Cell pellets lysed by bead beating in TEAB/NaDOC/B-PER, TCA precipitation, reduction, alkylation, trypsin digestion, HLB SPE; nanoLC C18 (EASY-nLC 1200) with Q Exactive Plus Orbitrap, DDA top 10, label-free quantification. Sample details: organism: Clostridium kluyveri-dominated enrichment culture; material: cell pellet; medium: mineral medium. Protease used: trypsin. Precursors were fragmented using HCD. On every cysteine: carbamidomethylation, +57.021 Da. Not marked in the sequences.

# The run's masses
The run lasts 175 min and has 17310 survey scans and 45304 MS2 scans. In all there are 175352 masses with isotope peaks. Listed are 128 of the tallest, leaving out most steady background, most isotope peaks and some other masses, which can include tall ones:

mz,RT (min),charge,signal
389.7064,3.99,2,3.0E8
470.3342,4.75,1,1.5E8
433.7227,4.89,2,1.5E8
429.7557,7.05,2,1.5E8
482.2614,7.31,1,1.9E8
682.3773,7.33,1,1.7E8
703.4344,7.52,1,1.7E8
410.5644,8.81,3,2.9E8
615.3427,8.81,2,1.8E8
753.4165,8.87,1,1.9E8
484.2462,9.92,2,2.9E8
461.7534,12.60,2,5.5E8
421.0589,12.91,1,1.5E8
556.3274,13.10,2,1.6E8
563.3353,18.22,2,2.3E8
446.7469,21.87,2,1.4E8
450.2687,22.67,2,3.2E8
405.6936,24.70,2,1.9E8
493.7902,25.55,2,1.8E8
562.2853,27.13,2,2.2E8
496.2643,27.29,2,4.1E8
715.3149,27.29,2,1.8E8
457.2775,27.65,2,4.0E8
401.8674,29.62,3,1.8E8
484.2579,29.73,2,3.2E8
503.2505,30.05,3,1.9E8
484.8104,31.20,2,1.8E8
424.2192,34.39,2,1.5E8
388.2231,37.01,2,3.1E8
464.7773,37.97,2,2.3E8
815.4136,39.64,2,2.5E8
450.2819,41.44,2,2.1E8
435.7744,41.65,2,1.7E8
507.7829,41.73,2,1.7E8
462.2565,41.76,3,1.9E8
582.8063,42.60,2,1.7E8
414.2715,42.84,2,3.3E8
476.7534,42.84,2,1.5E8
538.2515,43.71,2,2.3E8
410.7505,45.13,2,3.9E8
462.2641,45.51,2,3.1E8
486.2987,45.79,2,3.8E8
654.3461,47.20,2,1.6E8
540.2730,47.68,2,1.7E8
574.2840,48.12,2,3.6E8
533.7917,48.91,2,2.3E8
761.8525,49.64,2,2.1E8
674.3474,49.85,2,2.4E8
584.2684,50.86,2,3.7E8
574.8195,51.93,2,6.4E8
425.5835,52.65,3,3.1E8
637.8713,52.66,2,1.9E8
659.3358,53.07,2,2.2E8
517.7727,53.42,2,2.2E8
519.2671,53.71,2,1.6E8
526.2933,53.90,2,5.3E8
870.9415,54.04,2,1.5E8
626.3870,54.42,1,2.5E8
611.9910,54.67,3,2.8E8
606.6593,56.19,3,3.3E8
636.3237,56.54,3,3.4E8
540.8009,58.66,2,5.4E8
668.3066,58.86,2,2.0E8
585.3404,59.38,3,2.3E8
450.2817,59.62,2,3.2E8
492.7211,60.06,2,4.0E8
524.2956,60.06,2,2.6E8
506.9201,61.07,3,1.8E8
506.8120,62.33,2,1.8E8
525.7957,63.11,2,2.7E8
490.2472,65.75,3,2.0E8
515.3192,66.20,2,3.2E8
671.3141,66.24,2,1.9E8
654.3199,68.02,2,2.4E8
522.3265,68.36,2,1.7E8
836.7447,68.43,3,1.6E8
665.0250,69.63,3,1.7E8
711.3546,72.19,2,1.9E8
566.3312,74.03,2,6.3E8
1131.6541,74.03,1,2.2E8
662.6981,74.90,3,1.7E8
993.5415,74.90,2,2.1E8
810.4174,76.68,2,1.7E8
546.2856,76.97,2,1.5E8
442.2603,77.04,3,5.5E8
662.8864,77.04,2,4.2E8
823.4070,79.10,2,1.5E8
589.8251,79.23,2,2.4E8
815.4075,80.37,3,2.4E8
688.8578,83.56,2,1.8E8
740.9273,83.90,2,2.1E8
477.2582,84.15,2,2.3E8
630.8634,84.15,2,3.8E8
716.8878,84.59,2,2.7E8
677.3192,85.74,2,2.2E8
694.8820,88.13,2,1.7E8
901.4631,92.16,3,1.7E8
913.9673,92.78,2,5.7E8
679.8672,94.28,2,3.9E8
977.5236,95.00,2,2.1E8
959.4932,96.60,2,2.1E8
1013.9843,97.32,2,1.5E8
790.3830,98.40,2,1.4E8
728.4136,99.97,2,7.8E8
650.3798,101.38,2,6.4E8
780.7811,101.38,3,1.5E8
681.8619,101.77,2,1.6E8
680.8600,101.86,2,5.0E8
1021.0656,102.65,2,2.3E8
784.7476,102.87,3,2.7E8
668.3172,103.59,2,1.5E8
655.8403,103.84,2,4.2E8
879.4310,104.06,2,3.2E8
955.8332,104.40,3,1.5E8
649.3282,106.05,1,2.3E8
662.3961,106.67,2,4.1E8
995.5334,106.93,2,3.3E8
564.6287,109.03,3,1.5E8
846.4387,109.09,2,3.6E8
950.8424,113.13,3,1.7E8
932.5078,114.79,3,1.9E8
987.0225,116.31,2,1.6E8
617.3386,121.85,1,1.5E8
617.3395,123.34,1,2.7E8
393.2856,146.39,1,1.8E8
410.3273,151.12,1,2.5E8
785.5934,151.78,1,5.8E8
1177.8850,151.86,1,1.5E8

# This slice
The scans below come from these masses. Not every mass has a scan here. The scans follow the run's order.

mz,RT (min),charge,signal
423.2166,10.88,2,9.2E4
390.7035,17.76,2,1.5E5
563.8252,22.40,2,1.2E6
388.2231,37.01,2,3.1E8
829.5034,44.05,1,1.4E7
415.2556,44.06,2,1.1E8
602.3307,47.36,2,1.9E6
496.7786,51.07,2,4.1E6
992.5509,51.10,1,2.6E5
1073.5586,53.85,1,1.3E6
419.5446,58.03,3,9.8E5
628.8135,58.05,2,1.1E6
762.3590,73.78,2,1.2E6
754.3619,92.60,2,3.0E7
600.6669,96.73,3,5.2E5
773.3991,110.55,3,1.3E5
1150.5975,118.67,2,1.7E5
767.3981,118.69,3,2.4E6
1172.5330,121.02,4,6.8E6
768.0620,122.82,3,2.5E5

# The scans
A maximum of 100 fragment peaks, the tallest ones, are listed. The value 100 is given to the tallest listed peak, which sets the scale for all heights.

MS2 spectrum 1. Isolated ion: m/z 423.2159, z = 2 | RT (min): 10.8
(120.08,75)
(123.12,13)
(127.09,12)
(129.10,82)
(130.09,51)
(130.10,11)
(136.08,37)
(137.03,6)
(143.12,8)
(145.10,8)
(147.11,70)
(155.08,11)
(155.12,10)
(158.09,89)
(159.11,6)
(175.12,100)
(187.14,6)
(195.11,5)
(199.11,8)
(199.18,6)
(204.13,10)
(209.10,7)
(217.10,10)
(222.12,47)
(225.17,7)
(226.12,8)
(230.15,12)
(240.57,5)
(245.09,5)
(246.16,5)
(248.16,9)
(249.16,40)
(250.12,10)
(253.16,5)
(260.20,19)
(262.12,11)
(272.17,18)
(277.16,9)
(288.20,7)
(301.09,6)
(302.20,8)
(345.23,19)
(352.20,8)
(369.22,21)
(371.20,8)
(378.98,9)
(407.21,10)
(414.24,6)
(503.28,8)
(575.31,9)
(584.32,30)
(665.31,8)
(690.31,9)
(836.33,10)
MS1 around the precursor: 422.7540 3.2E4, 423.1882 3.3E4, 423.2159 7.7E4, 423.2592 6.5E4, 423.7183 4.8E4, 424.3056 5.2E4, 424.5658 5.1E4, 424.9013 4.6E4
Matches: {"FNNTPPR": "45%"}
Peak labels:
| m/z | ion |
|---|---|
| 175.12 | y1 |
| 272.17 | y2 |
| 369.22 | y3 |
| 584.32 | y5 |
| 262.12 | b2 |
| 158.09 | y1-NH3 |
| 352.20 | y3-NH3 |
| 245.09 | b2-NH3 |
| 120.08 | imm(F) |

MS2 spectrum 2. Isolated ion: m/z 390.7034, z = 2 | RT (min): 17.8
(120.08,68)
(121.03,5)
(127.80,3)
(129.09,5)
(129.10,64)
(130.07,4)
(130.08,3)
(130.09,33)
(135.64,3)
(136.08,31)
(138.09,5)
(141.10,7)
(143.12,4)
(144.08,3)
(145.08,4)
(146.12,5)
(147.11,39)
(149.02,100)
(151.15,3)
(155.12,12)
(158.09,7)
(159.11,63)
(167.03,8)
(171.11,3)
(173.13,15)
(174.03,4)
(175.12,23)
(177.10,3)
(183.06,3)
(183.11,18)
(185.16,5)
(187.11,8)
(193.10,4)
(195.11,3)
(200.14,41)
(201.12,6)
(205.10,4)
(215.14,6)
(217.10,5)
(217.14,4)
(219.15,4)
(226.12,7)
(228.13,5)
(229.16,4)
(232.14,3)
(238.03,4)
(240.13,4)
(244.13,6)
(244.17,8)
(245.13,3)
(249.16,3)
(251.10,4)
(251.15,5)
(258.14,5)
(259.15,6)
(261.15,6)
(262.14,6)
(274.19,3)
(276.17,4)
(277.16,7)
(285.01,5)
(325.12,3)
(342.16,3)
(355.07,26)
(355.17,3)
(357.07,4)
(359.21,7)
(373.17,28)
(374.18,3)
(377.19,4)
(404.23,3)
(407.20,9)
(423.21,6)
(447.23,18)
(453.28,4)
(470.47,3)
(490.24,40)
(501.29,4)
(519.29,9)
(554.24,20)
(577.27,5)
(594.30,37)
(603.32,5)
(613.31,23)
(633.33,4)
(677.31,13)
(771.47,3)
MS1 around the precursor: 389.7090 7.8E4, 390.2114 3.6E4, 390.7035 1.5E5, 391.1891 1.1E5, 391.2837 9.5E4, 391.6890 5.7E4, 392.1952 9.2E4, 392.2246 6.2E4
Matches: not identified

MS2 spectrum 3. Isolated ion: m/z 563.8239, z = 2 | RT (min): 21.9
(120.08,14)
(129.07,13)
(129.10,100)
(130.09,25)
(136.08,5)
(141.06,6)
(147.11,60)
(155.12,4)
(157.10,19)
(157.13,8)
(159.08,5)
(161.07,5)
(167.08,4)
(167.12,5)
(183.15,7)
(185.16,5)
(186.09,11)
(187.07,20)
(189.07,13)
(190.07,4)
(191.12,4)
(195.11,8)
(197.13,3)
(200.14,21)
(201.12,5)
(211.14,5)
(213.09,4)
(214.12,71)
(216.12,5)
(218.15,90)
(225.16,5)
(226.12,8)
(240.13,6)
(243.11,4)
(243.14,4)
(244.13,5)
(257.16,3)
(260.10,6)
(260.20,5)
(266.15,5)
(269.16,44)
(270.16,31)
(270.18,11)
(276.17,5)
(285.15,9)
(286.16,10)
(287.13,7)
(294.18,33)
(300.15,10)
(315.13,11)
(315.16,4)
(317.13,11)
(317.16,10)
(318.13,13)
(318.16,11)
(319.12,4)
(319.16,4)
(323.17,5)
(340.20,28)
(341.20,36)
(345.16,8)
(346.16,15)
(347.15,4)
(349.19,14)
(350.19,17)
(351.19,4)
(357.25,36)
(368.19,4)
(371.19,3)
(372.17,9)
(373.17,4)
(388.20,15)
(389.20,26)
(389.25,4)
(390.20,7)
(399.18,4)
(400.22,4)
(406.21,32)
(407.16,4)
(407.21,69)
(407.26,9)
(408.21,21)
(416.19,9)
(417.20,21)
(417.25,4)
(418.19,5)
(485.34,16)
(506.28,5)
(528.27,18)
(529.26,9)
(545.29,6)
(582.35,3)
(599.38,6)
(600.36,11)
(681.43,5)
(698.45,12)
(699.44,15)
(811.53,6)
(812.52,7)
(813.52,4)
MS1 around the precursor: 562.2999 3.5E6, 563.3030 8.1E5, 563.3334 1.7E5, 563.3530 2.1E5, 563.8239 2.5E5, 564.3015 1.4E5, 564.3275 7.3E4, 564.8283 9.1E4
Matches: {"GAGEIVN(+0.98)KPIK": "95%"}
Peak labels:
| m/z | ion |
|---|---|
| 147.11 | y1 |
| 260.20 | y2 |
| 357.25 | y3 |
| 485.34 | y4 |
| 600.36 | y5 |
| 699.44 | y6 |
| 812.52 | y7 |
| 129.07 | b2 |
| 186.09 | b3 |
| 315.13 | b4 |
| 129.10 | y1-H2O |
| 130.09 | y1-NH3 |
| 287.13 | a4 |

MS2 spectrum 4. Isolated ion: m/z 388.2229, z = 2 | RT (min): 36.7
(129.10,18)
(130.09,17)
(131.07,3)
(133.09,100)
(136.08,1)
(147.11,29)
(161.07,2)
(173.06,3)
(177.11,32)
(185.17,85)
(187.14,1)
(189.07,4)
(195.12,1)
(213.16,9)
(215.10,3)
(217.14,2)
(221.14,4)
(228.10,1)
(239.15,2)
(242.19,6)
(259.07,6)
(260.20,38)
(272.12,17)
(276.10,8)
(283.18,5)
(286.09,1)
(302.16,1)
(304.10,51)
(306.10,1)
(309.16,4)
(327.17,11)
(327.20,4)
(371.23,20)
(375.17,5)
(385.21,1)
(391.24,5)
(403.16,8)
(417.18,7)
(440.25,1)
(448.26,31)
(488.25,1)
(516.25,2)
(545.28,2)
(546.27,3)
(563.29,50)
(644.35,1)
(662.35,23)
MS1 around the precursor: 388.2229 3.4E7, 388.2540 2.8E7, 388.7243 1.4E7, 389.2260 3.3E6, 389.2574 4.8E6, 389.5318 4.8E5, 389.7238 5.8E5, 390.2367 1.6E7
Matches: {"AAEIMLK": "40%"}
Peak labels:
| m/z | ion |
|---|---|
| 147.11 | y1 |
| 260.20 | y2 |
| 391.24 | y3 |
| 272.12 | b3 |
| 385.21 | b4 |
| 516.25 | b5 |
| 129.10 | y1-H2O |
| 130.09 | y1-NH3 |
| 242.19 | y2-H2O |
| 488.25 | a5 |

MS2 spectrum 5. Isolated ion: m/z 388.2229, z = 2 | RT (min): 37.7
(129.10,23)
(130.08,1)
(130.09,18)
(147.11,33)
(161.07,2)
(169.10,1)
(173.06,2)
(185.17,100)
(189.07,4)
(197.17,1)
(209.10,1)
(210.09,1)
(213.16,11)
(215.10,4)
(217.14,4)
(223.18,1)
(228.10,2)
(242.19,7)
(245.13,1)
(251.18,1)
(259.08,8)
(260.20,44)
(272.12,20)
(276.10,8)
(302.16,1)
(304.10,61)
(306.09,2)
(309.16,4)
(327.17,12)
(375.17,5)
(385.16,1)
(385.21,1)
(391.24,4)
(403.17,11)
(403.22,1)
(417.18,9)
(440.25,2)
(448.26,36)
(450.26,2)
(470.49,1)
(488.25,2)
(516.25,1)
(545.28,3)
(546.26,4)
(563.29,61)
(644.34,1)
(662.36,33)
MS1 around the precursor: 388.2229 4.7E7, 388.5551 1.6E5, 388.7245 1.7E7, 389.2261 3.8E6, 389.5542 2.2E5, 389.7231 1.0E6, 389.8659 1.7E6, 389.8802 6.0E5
Matches: {"AAEIMLK": "35%"}
Peak labels:
| m/z | ion |
|---|---|
| 147.11 | y1 |
| 260.20 | y2 |
| 391.24 | y3 |
| 272.12 | b3 |
| 385.21 | b4 |
| 516.25 | b5 |
| 129.10 | y1-H2O |
| 130.09 | y1-NH3 |
| 242.19 | y2-H2O |
| 488.25 | a5 |

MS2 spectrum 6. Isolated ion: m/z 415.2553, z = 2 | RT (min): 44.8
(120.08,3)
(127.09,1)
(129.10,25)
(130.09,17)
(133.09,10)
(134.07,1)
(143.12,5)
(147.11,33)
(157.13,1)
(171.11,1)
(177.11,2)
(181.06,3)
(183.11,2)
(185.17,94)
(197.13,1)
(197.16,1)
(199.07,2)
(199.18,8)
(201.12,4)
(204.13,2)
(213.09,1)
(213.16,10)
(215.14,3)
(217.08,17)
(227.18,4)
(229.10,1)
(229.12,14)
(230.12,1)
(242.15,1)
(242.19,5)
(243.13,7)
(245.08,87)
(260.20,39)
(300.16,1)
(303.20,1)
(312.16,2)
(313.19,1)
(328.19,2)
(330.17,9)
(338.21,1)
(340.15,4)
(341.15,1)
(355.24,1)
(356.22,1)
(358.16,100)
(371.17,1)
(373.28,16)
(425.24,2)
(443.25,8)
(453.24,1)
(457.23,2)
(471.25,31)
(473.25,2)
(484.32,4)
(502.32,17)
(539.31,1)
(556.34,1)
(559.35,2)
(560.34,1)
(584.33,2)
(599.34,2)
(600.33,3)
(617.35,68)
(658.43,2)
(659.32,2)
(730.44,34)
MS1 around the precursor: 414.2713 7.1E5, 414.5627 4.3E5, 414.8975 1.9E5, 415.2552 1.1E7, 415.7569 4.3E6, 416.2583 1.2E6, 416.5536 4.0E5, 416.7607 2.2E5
Matches: {"VIDELIK": "99%"}
Peak labels:
| m/z | ion |
|---|---|
| 147.11 | y1 |
| 260.20 | y2 |
| 373.28 | y3 |
| 502.32 | y4 |
| 617.35 | y5 |
| 730.44 | y6 |
| 213.16 | b2 |
| 328.19 | b3 |
| 457.23 | b4 |
| 129.10 | y1-H2O |
| 130.09 | y1-NH3 |
| 242.19 | y2-H2O |
| 484.32 | y4-H2O |
| 599.34 | y5-H2O |
| 600.33 | y5-NH3 |
| 185.17 | a2 |
| 199.18 | int LI-CO |
| 201.12 | int ID-CO |
| 215.14 | int EL-CO |
| 217.08 | int DE-CO |
| 227.18 | int LI |
| 229.12 | int ID |
| 243.13 | int EL |
| 245.08 | int DE |
| 338.21 | int ELI-H2O |
| 340.15 | int IDE-H2O |
| 356.22 | int ELI |
| 358.16 | int IDE |
| 471.25 | int IDEL |

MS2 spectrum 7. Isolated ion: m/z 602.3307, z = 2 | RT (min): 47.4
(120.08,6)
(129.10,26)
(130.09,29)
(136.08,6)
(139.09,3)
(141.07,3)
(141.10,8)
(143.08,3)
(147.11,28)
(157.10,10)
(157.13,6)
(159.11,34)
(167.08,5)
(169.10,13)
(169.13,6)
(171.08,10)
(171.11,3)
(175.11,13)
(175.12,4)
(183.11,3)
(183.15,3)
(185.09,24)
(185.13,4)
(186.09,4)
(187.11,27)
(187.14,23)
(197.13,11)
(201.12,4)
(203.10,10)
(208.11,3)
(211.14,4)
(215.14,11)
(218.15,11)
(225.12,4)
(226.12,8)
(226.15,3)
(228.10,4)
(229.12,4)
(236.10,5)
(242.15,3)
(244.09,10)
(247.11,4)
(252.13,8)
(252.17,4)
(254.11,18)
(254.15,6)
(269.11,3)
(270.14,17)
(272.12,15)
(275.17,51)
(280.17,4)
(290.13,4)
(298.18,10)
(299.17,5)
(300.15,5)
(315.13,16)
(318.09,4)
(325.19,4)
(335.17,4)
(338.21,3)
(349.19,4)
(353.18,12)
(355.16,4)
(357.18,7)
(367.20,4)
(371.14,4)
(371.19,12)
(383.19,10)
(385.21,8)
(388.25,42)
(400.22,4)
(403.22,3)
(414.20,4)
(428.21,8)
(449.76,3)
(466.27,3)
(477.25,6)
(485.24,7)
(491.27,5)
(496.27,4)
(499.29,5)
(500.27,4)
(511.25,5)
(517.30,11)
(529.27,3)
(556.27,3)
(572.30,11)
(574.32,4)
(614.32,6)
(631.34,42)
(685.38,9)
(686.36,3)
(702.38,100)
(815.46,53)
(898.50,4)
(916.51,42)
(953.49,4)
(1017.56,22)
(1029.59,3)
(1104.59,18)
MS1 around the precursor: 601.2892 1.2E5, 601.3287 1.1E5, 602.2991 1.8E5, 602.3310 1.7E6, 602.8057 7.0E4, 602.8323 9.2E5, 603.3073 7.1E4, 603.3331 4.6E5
Matches: {"VSTTLANEIGAK": "99%"}
Peak labels:
| m/z | ion |
|---|---|
| 147.11 | y1 |
| 218.15 | y2 |
| 275.17 | y3 |
| 388.25 | y4 |
| 517.30 | y5 |
| 631.34 | y6 |
| 702.38 | y7 |
| 815.46 | y8 |
| 916.51 | y9 |
| 1017.56 | y10 |
| 1104.59 | y11 |
| 187.11 | b2 |
| 129.10 | y1-H2O |
| 130.09 | y1-NH3 |
| 201.12 | y2-NH3 |
| 499.29 | y5-H2O |
| 500.27 | y5-NH3 |
| 614.32 | y6-NH3 |
| 898.50 | y9-H2O |
| 449.76 | y9-H2O++ |
| 169.10 | b2-H2O |
| 270.14 | b3-H2O |
| 371.19 | b4-H2O |
| 159.11 | a2 |
| 157.13 | int LA-CO |
| 171.11 | int IG |
| 175.11 | int TT-CO |
| 185.09 | int TT-H2O |
| 185.13 | int LA |
| 186.09 | int AN |
| 187.14 | int TL-CO |
| 197.13 | int TL-H2O |
| 203.10 | int TT |
| 215.14 | int TL |
| 242.15 | int IGA |
| 244.09 | int NE |
| 272.12 | int STT-H2O |
| 290.13 | int STT |
| 299.17 | int LAN |
| 300.15 | int EIG |
| 315.13 | int ANE |
| 357.18 | int NEI |
| 400.22 | int TLAN |
| 403.22 | int STTL |
| 414.20 | int NEIG |
| 428.21 | int LANE |

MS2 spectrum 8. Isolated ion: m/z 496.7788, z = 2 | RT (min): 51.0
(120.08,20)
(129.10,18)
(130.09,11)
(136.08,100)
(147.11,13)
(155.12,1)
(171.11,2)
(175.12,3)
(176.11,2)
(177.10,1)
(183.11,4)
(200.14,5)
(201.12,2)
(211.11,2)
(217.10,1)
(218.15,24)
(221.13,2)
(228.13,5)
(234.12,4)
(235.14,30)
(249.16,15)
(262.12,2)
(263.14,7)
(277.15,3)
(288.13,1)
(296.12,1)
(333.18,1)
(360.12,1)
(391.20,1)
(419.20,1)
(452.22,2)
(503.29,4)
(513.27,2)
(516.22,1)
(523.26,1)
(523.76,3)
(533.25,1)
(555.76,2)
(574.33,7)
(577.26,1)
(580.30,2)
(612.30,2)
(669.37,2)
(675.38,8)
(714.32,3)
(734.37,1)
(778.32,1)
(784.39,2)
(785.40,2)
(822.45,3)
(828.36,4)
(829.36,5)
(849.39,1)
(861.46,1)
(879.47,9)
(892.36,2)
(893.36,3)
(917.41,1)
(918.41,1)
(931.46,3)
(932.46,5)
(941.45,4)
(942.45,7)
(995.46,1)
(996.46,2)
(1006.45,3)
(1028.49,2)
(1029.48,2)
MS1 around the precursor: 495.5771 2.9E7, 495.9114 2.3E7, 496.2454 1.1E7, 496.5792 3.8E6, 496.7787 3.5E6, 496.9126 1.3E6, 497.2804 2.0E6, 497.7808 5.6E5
Matches: {"IGFTASQIR": "90%"}
Peak labels:
| m/z | ion |
|---|---|
| 175.12 | y1 |
| 503.29 | y4 |
| 574.33 | y5 |
| 675.38 | y6 |
| 822.45 | y7 |
| 879.47 | y8 |
| 171.11 | b2 |
| 861.46 | y8-H2O |
| 120.08 | imm(F) |

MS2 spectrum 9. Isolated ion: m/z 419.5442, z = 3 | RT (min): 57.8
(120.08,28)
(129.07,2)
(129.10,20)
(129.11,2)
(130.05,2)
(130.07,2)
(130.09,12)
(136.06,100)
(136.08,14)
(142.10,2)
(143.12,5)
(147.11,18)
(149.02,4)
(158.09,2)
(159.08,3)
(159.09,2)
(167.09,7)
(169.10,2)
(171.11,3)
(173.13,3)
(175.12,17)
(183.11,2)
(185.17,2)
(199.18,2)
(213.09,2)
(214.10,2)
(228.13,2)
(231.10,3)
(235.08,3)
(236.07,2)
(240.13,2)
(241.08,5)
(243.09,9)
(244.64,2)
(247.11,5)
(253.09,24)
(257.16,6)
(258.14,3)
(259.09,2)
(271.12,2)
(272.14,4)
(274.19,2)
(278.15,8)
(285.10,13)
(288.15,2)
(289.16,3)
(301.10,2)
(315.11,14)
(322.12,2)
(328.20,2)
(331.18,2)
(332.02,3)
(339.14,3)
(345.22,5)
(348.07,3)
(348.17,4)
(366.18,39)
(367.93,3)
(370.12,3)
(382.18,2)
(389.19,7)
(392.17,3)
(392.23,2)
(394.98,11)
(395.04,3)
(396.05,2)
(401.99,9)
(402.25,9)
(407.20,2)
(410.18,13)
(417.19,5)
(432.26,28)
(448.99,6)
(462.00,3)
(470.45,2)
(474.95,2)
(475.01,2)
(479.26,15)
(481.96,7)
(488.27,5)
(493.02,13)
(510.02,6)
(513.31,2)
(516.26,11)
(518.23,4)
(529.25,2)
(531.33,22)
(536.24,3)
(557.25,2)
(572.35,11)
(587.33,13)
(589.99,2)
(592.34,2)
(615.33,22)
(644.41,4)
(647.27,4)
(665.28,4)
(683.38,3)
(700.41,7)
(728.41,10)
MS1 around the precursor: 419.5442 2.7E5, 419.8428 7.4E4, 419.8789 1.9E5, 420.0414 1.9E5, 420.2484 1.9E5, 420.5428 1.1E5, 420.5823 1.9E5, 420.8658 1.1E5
Matches: {"DHLLLEEEMK": "99%"}
Peak labels:
| m/z | ion |
|---|---|
| 147.11 | y1 |
| 278.15 | y2 |
| 407.20 | y3 |
| 536.24 | y4 |
| 665.28 | y5 |
| 253.09 | b2 |
| 366.18 | b3 |
| 479.26 | b4 |
| 240.13 | b4++ |
| 592.34 | b5 |
| 129.10 | y1-H2O |
| 130.09 | y1-NH3 |
| 389.19 | y3-H2O |
| 518.23 | y4-H2O |
| 647.27 | y5-H2O |
| 235.08 | b2-H2O |
| 348.17 | b3-H2O |
Apparently also in the isolation window: MREVVIVSAVR/3 at m/z 420.25, with y1 175.12, y2 274.19, b2 288.15, y3 345.22, b3 417.19, y4 432.26, b4 516.26, y5 531.33, b5 615.33, y6 644.41, b6 728.41

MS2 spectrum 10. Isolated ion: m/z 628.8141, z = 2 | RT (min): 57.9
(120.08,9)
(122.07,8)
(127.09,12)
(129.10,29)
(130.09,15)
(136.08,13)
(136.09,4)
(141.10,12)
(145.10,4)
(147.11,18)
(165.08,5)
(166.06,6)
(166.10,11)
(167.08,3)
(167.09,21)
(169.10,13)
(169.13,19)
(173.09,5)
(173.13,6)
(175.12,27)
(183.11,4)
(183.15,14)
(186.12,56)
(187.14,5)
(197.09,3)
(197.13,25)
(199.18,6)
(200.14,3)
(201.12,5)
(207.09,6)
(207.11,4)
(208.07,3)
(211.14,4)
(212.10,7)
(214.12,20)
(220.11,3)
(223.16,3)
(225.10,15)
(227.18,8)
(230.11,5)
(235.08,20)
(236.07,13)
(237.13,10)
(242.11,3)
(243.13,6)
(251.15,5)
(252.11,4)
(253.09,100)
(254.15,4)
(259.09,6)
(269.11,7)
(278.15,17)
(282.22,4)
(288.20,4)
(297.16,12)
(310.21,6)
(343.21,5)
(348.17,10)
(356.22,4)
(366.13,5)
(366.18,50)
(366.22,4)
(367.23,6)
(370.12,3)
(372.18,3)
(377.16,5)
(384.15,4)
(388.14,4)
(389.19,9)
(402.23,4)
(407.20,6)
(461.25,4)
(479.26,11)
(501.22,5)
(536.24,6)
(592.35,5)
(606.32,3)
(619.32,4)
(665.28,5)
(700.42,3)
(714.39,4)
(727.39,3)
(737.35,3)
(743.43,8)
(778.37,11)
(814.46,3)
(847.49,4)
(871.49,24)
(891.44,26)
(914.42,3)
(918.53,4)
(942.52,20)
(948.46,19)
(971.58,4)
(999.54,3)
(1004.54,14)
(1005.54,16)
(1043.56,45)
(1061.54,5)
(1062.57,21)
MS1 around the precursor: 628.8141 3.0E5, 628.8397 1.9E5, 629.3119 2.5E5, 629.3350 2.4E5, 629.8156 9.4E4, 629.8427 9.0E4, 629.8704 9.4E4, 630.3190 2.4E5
The same neutral mass as scan 9, in a different charge state and at about the same time. The peaks in common include that scan's b3, b4, b5, y1, y2, y3, y4 and y5.
Matches: {"DHLLLEEEMK": "99%"}
Peak labels:
| m/z | ion |
|---|---|
| 147.11 | y1 |
| 278.15 | y2 |
| 407.20 | y3 |
| 536.24 | y4 |
| 665.28 | y5 |
| 778.37 | y6 |
| 891.44 | y7 |
| 1004.54 | y8 |
| 253.09 | b2 |
| 366.18 | b3 |
| 479.26 | b4 |
| 592.35 | b5 |
| 129.10 | y1-H2O |
| 130.09 | y1-NH3 |
| 389.19 | y3-H2O |
| 235.08 | b2-H2O |
| 348.17 | b3-H2O |
| 225.10 | a2 |
| 356.22 | int LLE |
| 372.18 | int LEE |
| 388.14 | int EEE |
| 501.22 | int LEEE |
| 1005.54 | y8 iso1 |

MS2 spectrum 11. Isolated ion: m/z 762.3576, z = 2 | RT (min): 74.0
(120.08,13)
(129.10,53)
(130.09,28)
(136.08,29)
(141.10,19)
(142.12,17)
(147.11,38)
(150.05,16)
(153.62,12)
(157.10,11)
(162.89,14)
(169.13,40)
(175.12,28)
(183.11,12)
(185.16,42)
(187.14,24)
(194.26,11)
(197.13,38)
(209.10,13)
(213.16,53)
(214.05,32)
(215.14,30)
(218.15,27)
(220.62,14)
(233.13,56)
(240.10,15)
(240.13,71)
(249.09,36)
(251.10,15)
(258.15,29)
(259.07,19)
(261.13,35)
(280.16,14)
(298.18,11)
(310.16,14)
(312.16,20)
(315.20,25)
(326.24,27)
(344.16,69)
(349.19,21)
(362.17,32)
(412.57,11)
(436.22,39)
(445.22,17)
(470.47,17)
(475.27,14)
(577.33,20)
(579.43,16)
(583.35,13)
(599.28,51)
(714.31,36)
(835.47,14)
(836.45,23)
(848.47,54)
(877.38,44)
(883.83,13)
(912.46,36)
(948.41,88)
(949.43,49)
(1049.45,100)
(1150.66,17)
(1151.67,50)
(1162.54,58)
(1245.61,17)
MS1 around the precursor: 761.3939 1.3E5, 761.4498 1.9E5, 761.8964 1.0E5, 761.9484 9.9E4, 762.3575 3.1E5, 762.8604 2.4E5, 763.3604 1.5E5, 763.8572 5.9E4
Matches: {"ITM(+15.99)LTAYDYSMAK": "99%"}
Peak labels:
| m/z | ion |
|---|---|
| 147.11 | y1 |
| 218.15 | y2 |
| 349.19 | y3 |
| 436.22 | y4 |
| 599.28 | y5 |
| 714.31 | y6 |
| 877.38 | y7 |
| 948.41 | y8 |
| 1049.45 | y9 |
| 1162.54 | y10 |
| 215.14 | b2 |
| 362.17 | b3 |
| 475.27 | b4 |
| 129.10 | y1-H2O |
| 130.09 | y1-NH3 |
| 197.13 | b2-H2O |
| 298.18 | b3-CH4SO |
| 344.16 | b3-H2O |
| 583.35 | b6-CH4SO |
| 187.14 | a2 |
| 136.08 | imm(Y) |

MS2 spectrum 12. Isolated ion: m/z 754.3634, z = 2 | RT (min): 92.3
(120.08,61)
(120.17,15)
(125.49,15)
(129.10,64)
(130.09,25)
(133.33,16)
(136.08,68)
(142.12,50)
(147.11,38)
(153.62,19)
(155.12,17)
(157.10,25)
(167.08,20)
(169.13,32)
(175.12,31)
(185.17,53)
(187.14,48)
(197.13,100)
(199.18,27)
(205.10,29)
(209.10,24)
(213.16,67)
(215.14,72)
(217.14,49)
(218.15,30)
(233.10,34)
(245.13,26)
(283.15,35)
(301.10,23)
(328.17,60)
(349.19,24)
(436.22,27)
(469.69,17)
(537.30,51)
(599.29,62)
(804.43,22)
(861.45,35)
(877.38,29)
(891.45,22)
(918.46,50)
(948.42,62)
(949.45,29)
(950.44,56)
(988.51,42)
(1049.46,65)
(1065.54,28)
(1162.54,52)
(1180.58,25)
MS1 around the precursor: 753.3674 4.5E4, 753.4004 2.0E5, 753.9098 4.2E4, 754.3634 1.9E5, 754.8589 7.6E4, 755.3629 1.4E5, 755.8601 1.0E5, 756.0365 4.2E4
Compared with scan 11, this peptide measures about 15.99 Da lighter. Shared peaks include that scan's y2, y3, y4, y5, y7, y8, y9 and y10.
Matches: {"ITMLTAYDYSMAK": "99%"}
Peak labels:
| m/z | ion |
|---|---|
| 147.11 | y1 |
| 218.15 | y2 |
| 349.19 | y3 |
| 436.22 | y4 |
| 599.29 | y5 |
| 877.38 | y7 |
| 948.42 | y8 |
| 1049.46 | y9 |
| 1162.54 | y10 |
| 215.14 | b2 |
| 129.10 | y1-H2O |
| 130.09 | y1-NH3 |
| 197.13 | b2-H2O |
| 328.17 | b3-H2O |
| 187.14 | a2 |
| 205.10 | int TM-CO |
| 217.14 | int ML-CO |
| 233.10 | int TM |
| 245.13 | int ML |
| 136.08 | imm(Y) |

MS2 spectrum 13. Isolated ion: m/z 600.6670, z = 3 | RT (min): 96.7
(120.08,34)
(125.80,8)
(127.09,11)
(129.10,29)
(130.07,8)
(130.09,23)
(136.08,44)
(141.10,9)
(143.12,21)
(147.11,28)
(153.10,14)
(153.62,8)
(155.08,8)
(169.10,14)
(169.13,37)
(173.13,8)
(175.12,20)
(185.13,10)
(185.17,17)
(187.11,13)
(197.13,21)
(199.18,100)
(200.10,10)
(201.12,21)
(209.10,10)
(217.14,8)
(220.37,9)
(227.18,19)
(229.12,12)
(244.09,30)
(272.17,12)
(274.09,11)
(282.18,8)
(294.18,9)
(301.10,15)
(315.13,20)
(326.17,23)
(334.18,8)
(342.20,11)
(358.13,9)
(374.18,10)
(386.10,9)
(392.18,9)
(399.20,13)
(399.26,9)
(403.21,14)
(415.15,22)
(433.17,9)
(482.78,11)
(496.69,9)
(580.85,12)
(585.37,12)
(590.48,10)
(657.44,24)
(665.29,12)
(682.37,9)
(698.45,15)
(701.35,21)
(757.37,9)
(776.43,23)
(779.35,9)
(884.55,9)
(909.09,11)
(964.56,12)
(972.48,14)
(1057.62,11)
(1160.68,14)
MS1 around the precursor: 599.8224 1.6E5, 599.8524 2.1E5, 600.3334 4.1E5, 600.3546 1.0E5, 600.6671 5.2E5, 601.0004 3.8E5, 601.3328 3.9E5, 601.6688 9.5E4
Matches: {"LLPNSDPVHEISIIPR": "85%"}
Peak labels:
| m/z | ion |
|---|---|
| 175.12 | y1 |
| 272.17 | y2 |
| 585.37 | y5 |
| 698.45 | y6 |
| 964.56 | y8 |
| 482.78 | y8++ |
| 1160.68 | y10 |
| 580.85 | y10++ |
| 227.18 | b2 |
| 199.18 | a2 |

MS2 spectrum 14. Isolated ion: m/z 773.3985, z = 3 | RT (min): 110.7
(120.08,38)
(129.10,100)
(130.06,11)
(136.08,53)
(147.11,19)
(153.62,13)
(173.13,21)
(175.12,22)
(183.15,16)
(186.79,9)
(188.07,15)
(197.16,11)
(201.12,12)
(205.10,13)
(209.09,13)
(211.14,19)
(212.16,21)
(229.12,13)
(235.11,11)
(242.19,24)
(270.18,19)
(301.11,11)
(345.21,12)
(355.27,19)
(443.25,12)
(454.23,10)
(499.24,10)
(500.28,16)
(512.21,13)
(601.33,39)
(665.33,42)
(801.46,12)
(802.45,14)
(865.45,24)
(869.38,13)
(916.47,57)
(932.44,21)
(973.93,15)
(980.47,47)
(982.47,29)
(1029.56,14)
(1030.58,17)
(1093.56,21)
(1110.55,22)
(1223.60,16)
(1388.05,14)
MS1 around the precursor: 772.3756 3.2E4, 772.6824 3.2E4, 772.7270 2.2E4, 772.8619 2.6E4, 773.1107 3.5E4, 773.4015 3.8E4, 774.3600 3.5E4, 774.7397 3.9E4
Matches: {"LKLPGNNEDELIDSLTEM(+15.99)IR picked at isotope +2": "90%"}
Peak labels:
| m/z | ion |
|---|---|
| 175.12 | y1 |
| 665.33 | y5 |
| 865.45 | y7 |
| 980.47 | y8 |
| 1093.56 | y9 |
| 242.19 | b2 |
| 355.27 | b3 |
| 1110.55 | b10 |
| 500.28 | y4-CH4SO |
| 601.33 | y5-CH4SO |
| 916.47 | y8-CH4SO |
| 1029.56 | y9-CH4SO |
| 512.21 | int PGNNE |

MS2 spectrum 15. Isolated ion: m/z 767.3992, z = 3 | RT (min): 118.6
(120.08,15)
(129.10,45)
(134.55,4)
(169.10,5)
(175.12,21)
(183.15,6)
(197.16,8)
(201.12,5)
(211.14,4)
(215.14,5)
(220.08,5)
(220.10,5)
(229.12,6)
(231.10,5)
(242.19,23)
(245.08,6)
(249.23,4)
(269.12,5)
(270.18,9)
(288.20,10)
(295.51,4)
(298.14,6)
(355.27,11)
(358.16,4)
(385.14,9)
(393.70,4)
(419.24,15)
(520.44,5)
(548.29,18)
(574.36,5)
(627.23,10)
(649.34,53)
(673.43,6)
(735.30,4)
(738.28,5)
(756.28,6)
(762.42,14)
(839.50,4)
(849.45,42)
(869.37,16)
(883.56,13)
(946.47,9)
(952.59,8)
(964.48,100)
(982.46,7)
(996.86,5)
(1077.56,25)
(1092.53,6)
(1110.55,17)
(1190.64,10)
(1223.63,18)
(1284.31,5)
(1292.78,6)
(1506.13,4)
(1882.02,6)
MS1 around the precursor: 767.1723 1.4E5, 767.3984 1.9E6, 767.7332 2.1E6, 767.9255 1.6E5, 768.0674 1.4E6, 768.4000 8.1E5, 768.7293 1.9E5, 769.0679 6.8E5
Matches: {"LKLPGNNEDELIDSLTEMIR": "98%"}
Peak labels:
| m/z | ion |
|---|---|
| 175.12 | y1 |
| 288.20 | y2 |
| 419.24 | y3 |
| 548.29 | y4 |
| 649.34 | y5 |
| 762.42 | y6 |
| 849.45 | y7 |
| 964.48 | y8 |
| 1077.56 | y9 |
| 1190.64 | y10 |
| 242.19 | b2 |
| 355.27 | b3 |
| 1110.55 | b10 |
| 1223.63 | b11 |
| 946.47 | y8-H2O |
| 1092.53 | b10-H2O |
| 183.15 | int LP-CO |
| 201.12 | int SL |
| 211.14 | int LP |
| 215.14 | int LT |
| 229.12 | int ID |
| 231.10 | int TE |
| 245.08 | int ED |
| 269.12 | int PGN |
| 358.16 | int DEL |
| 627.23 | int PGNNED |

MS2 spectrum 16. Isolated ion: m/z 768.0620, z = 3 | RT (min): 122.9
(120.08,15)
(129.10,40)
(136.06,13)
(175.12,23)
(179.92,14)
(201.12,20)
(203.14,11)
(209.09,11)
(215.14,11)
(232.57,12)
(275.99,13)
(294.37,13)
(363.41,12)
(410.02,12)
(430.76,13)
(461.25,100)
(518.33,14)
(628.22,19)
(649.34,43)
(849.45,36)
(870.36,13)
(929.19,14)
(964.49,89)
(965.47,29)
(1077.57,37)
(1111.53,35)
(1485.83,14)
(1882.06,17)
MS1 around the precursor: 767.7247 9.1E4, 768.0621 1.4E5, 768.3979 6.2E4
Matches: {"LKLPGNN(+0.98)EDELIDSLTEMIR picked at isotope +1": "45%", "LKLPGN(+0.98)NEDELIDSLTEMIR picked at isotope +1": "45%"}
Peak labels, taking the likeliest candidate:
| m/z | ion |
|---|---|
| 175.12 | y1 |
| 649.34 | y5 |
| 849.45 | y7 |
| 964.49 | y8 |
| 1077.57 | y9 |
| 1111.53 | b10 |
| 965.47 | b9-NH3 |
| 201.12 | int SL |
| 215.14 | int LT |
| 628.22 | int PGNN(+0.98)ED |

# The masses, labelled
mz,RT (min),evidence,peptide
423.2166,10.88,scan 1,FNNTPPR (only a guess)
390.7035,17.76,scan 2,unknown
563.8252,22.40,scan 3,GAGEIVN(+0.98)KPIK
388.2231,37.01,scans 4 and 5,AAEIMLK (only a guess)
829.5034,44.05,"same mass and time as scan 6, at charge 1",VIDELIK
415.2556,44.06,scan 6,VIDELIK
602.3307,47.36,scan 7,VSTTLANEIGAK
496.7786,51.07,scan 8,IGFTASQIR
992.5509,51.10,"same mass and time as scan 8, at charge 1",IGFTASQIR
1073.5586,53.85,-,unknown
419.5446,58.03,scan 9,DHLLLEEEMK
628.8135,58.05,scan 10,DHLLLEEEMK
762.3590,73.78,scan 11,ITM(+15.99)LTAYDYSMAK
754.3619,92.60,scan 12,ITMLTAYDYSMAK
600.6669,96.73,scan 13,LLPNSDPVHEISIIPR
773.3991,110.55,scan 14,LKLPGNNEDELIDSLTEM(+15.99)IR picked at isotope +2
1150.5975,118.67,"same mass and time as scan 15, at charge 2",LKLPGNNEDELIDSLTEMIR
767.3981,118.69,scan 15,LKLPGNNEDELIDSLTEMIR
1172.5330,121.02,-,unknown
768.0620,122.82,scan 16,LKLPGNN(+0.98)EDELIDSLTEMIR picked at isotope +1 (uncertain)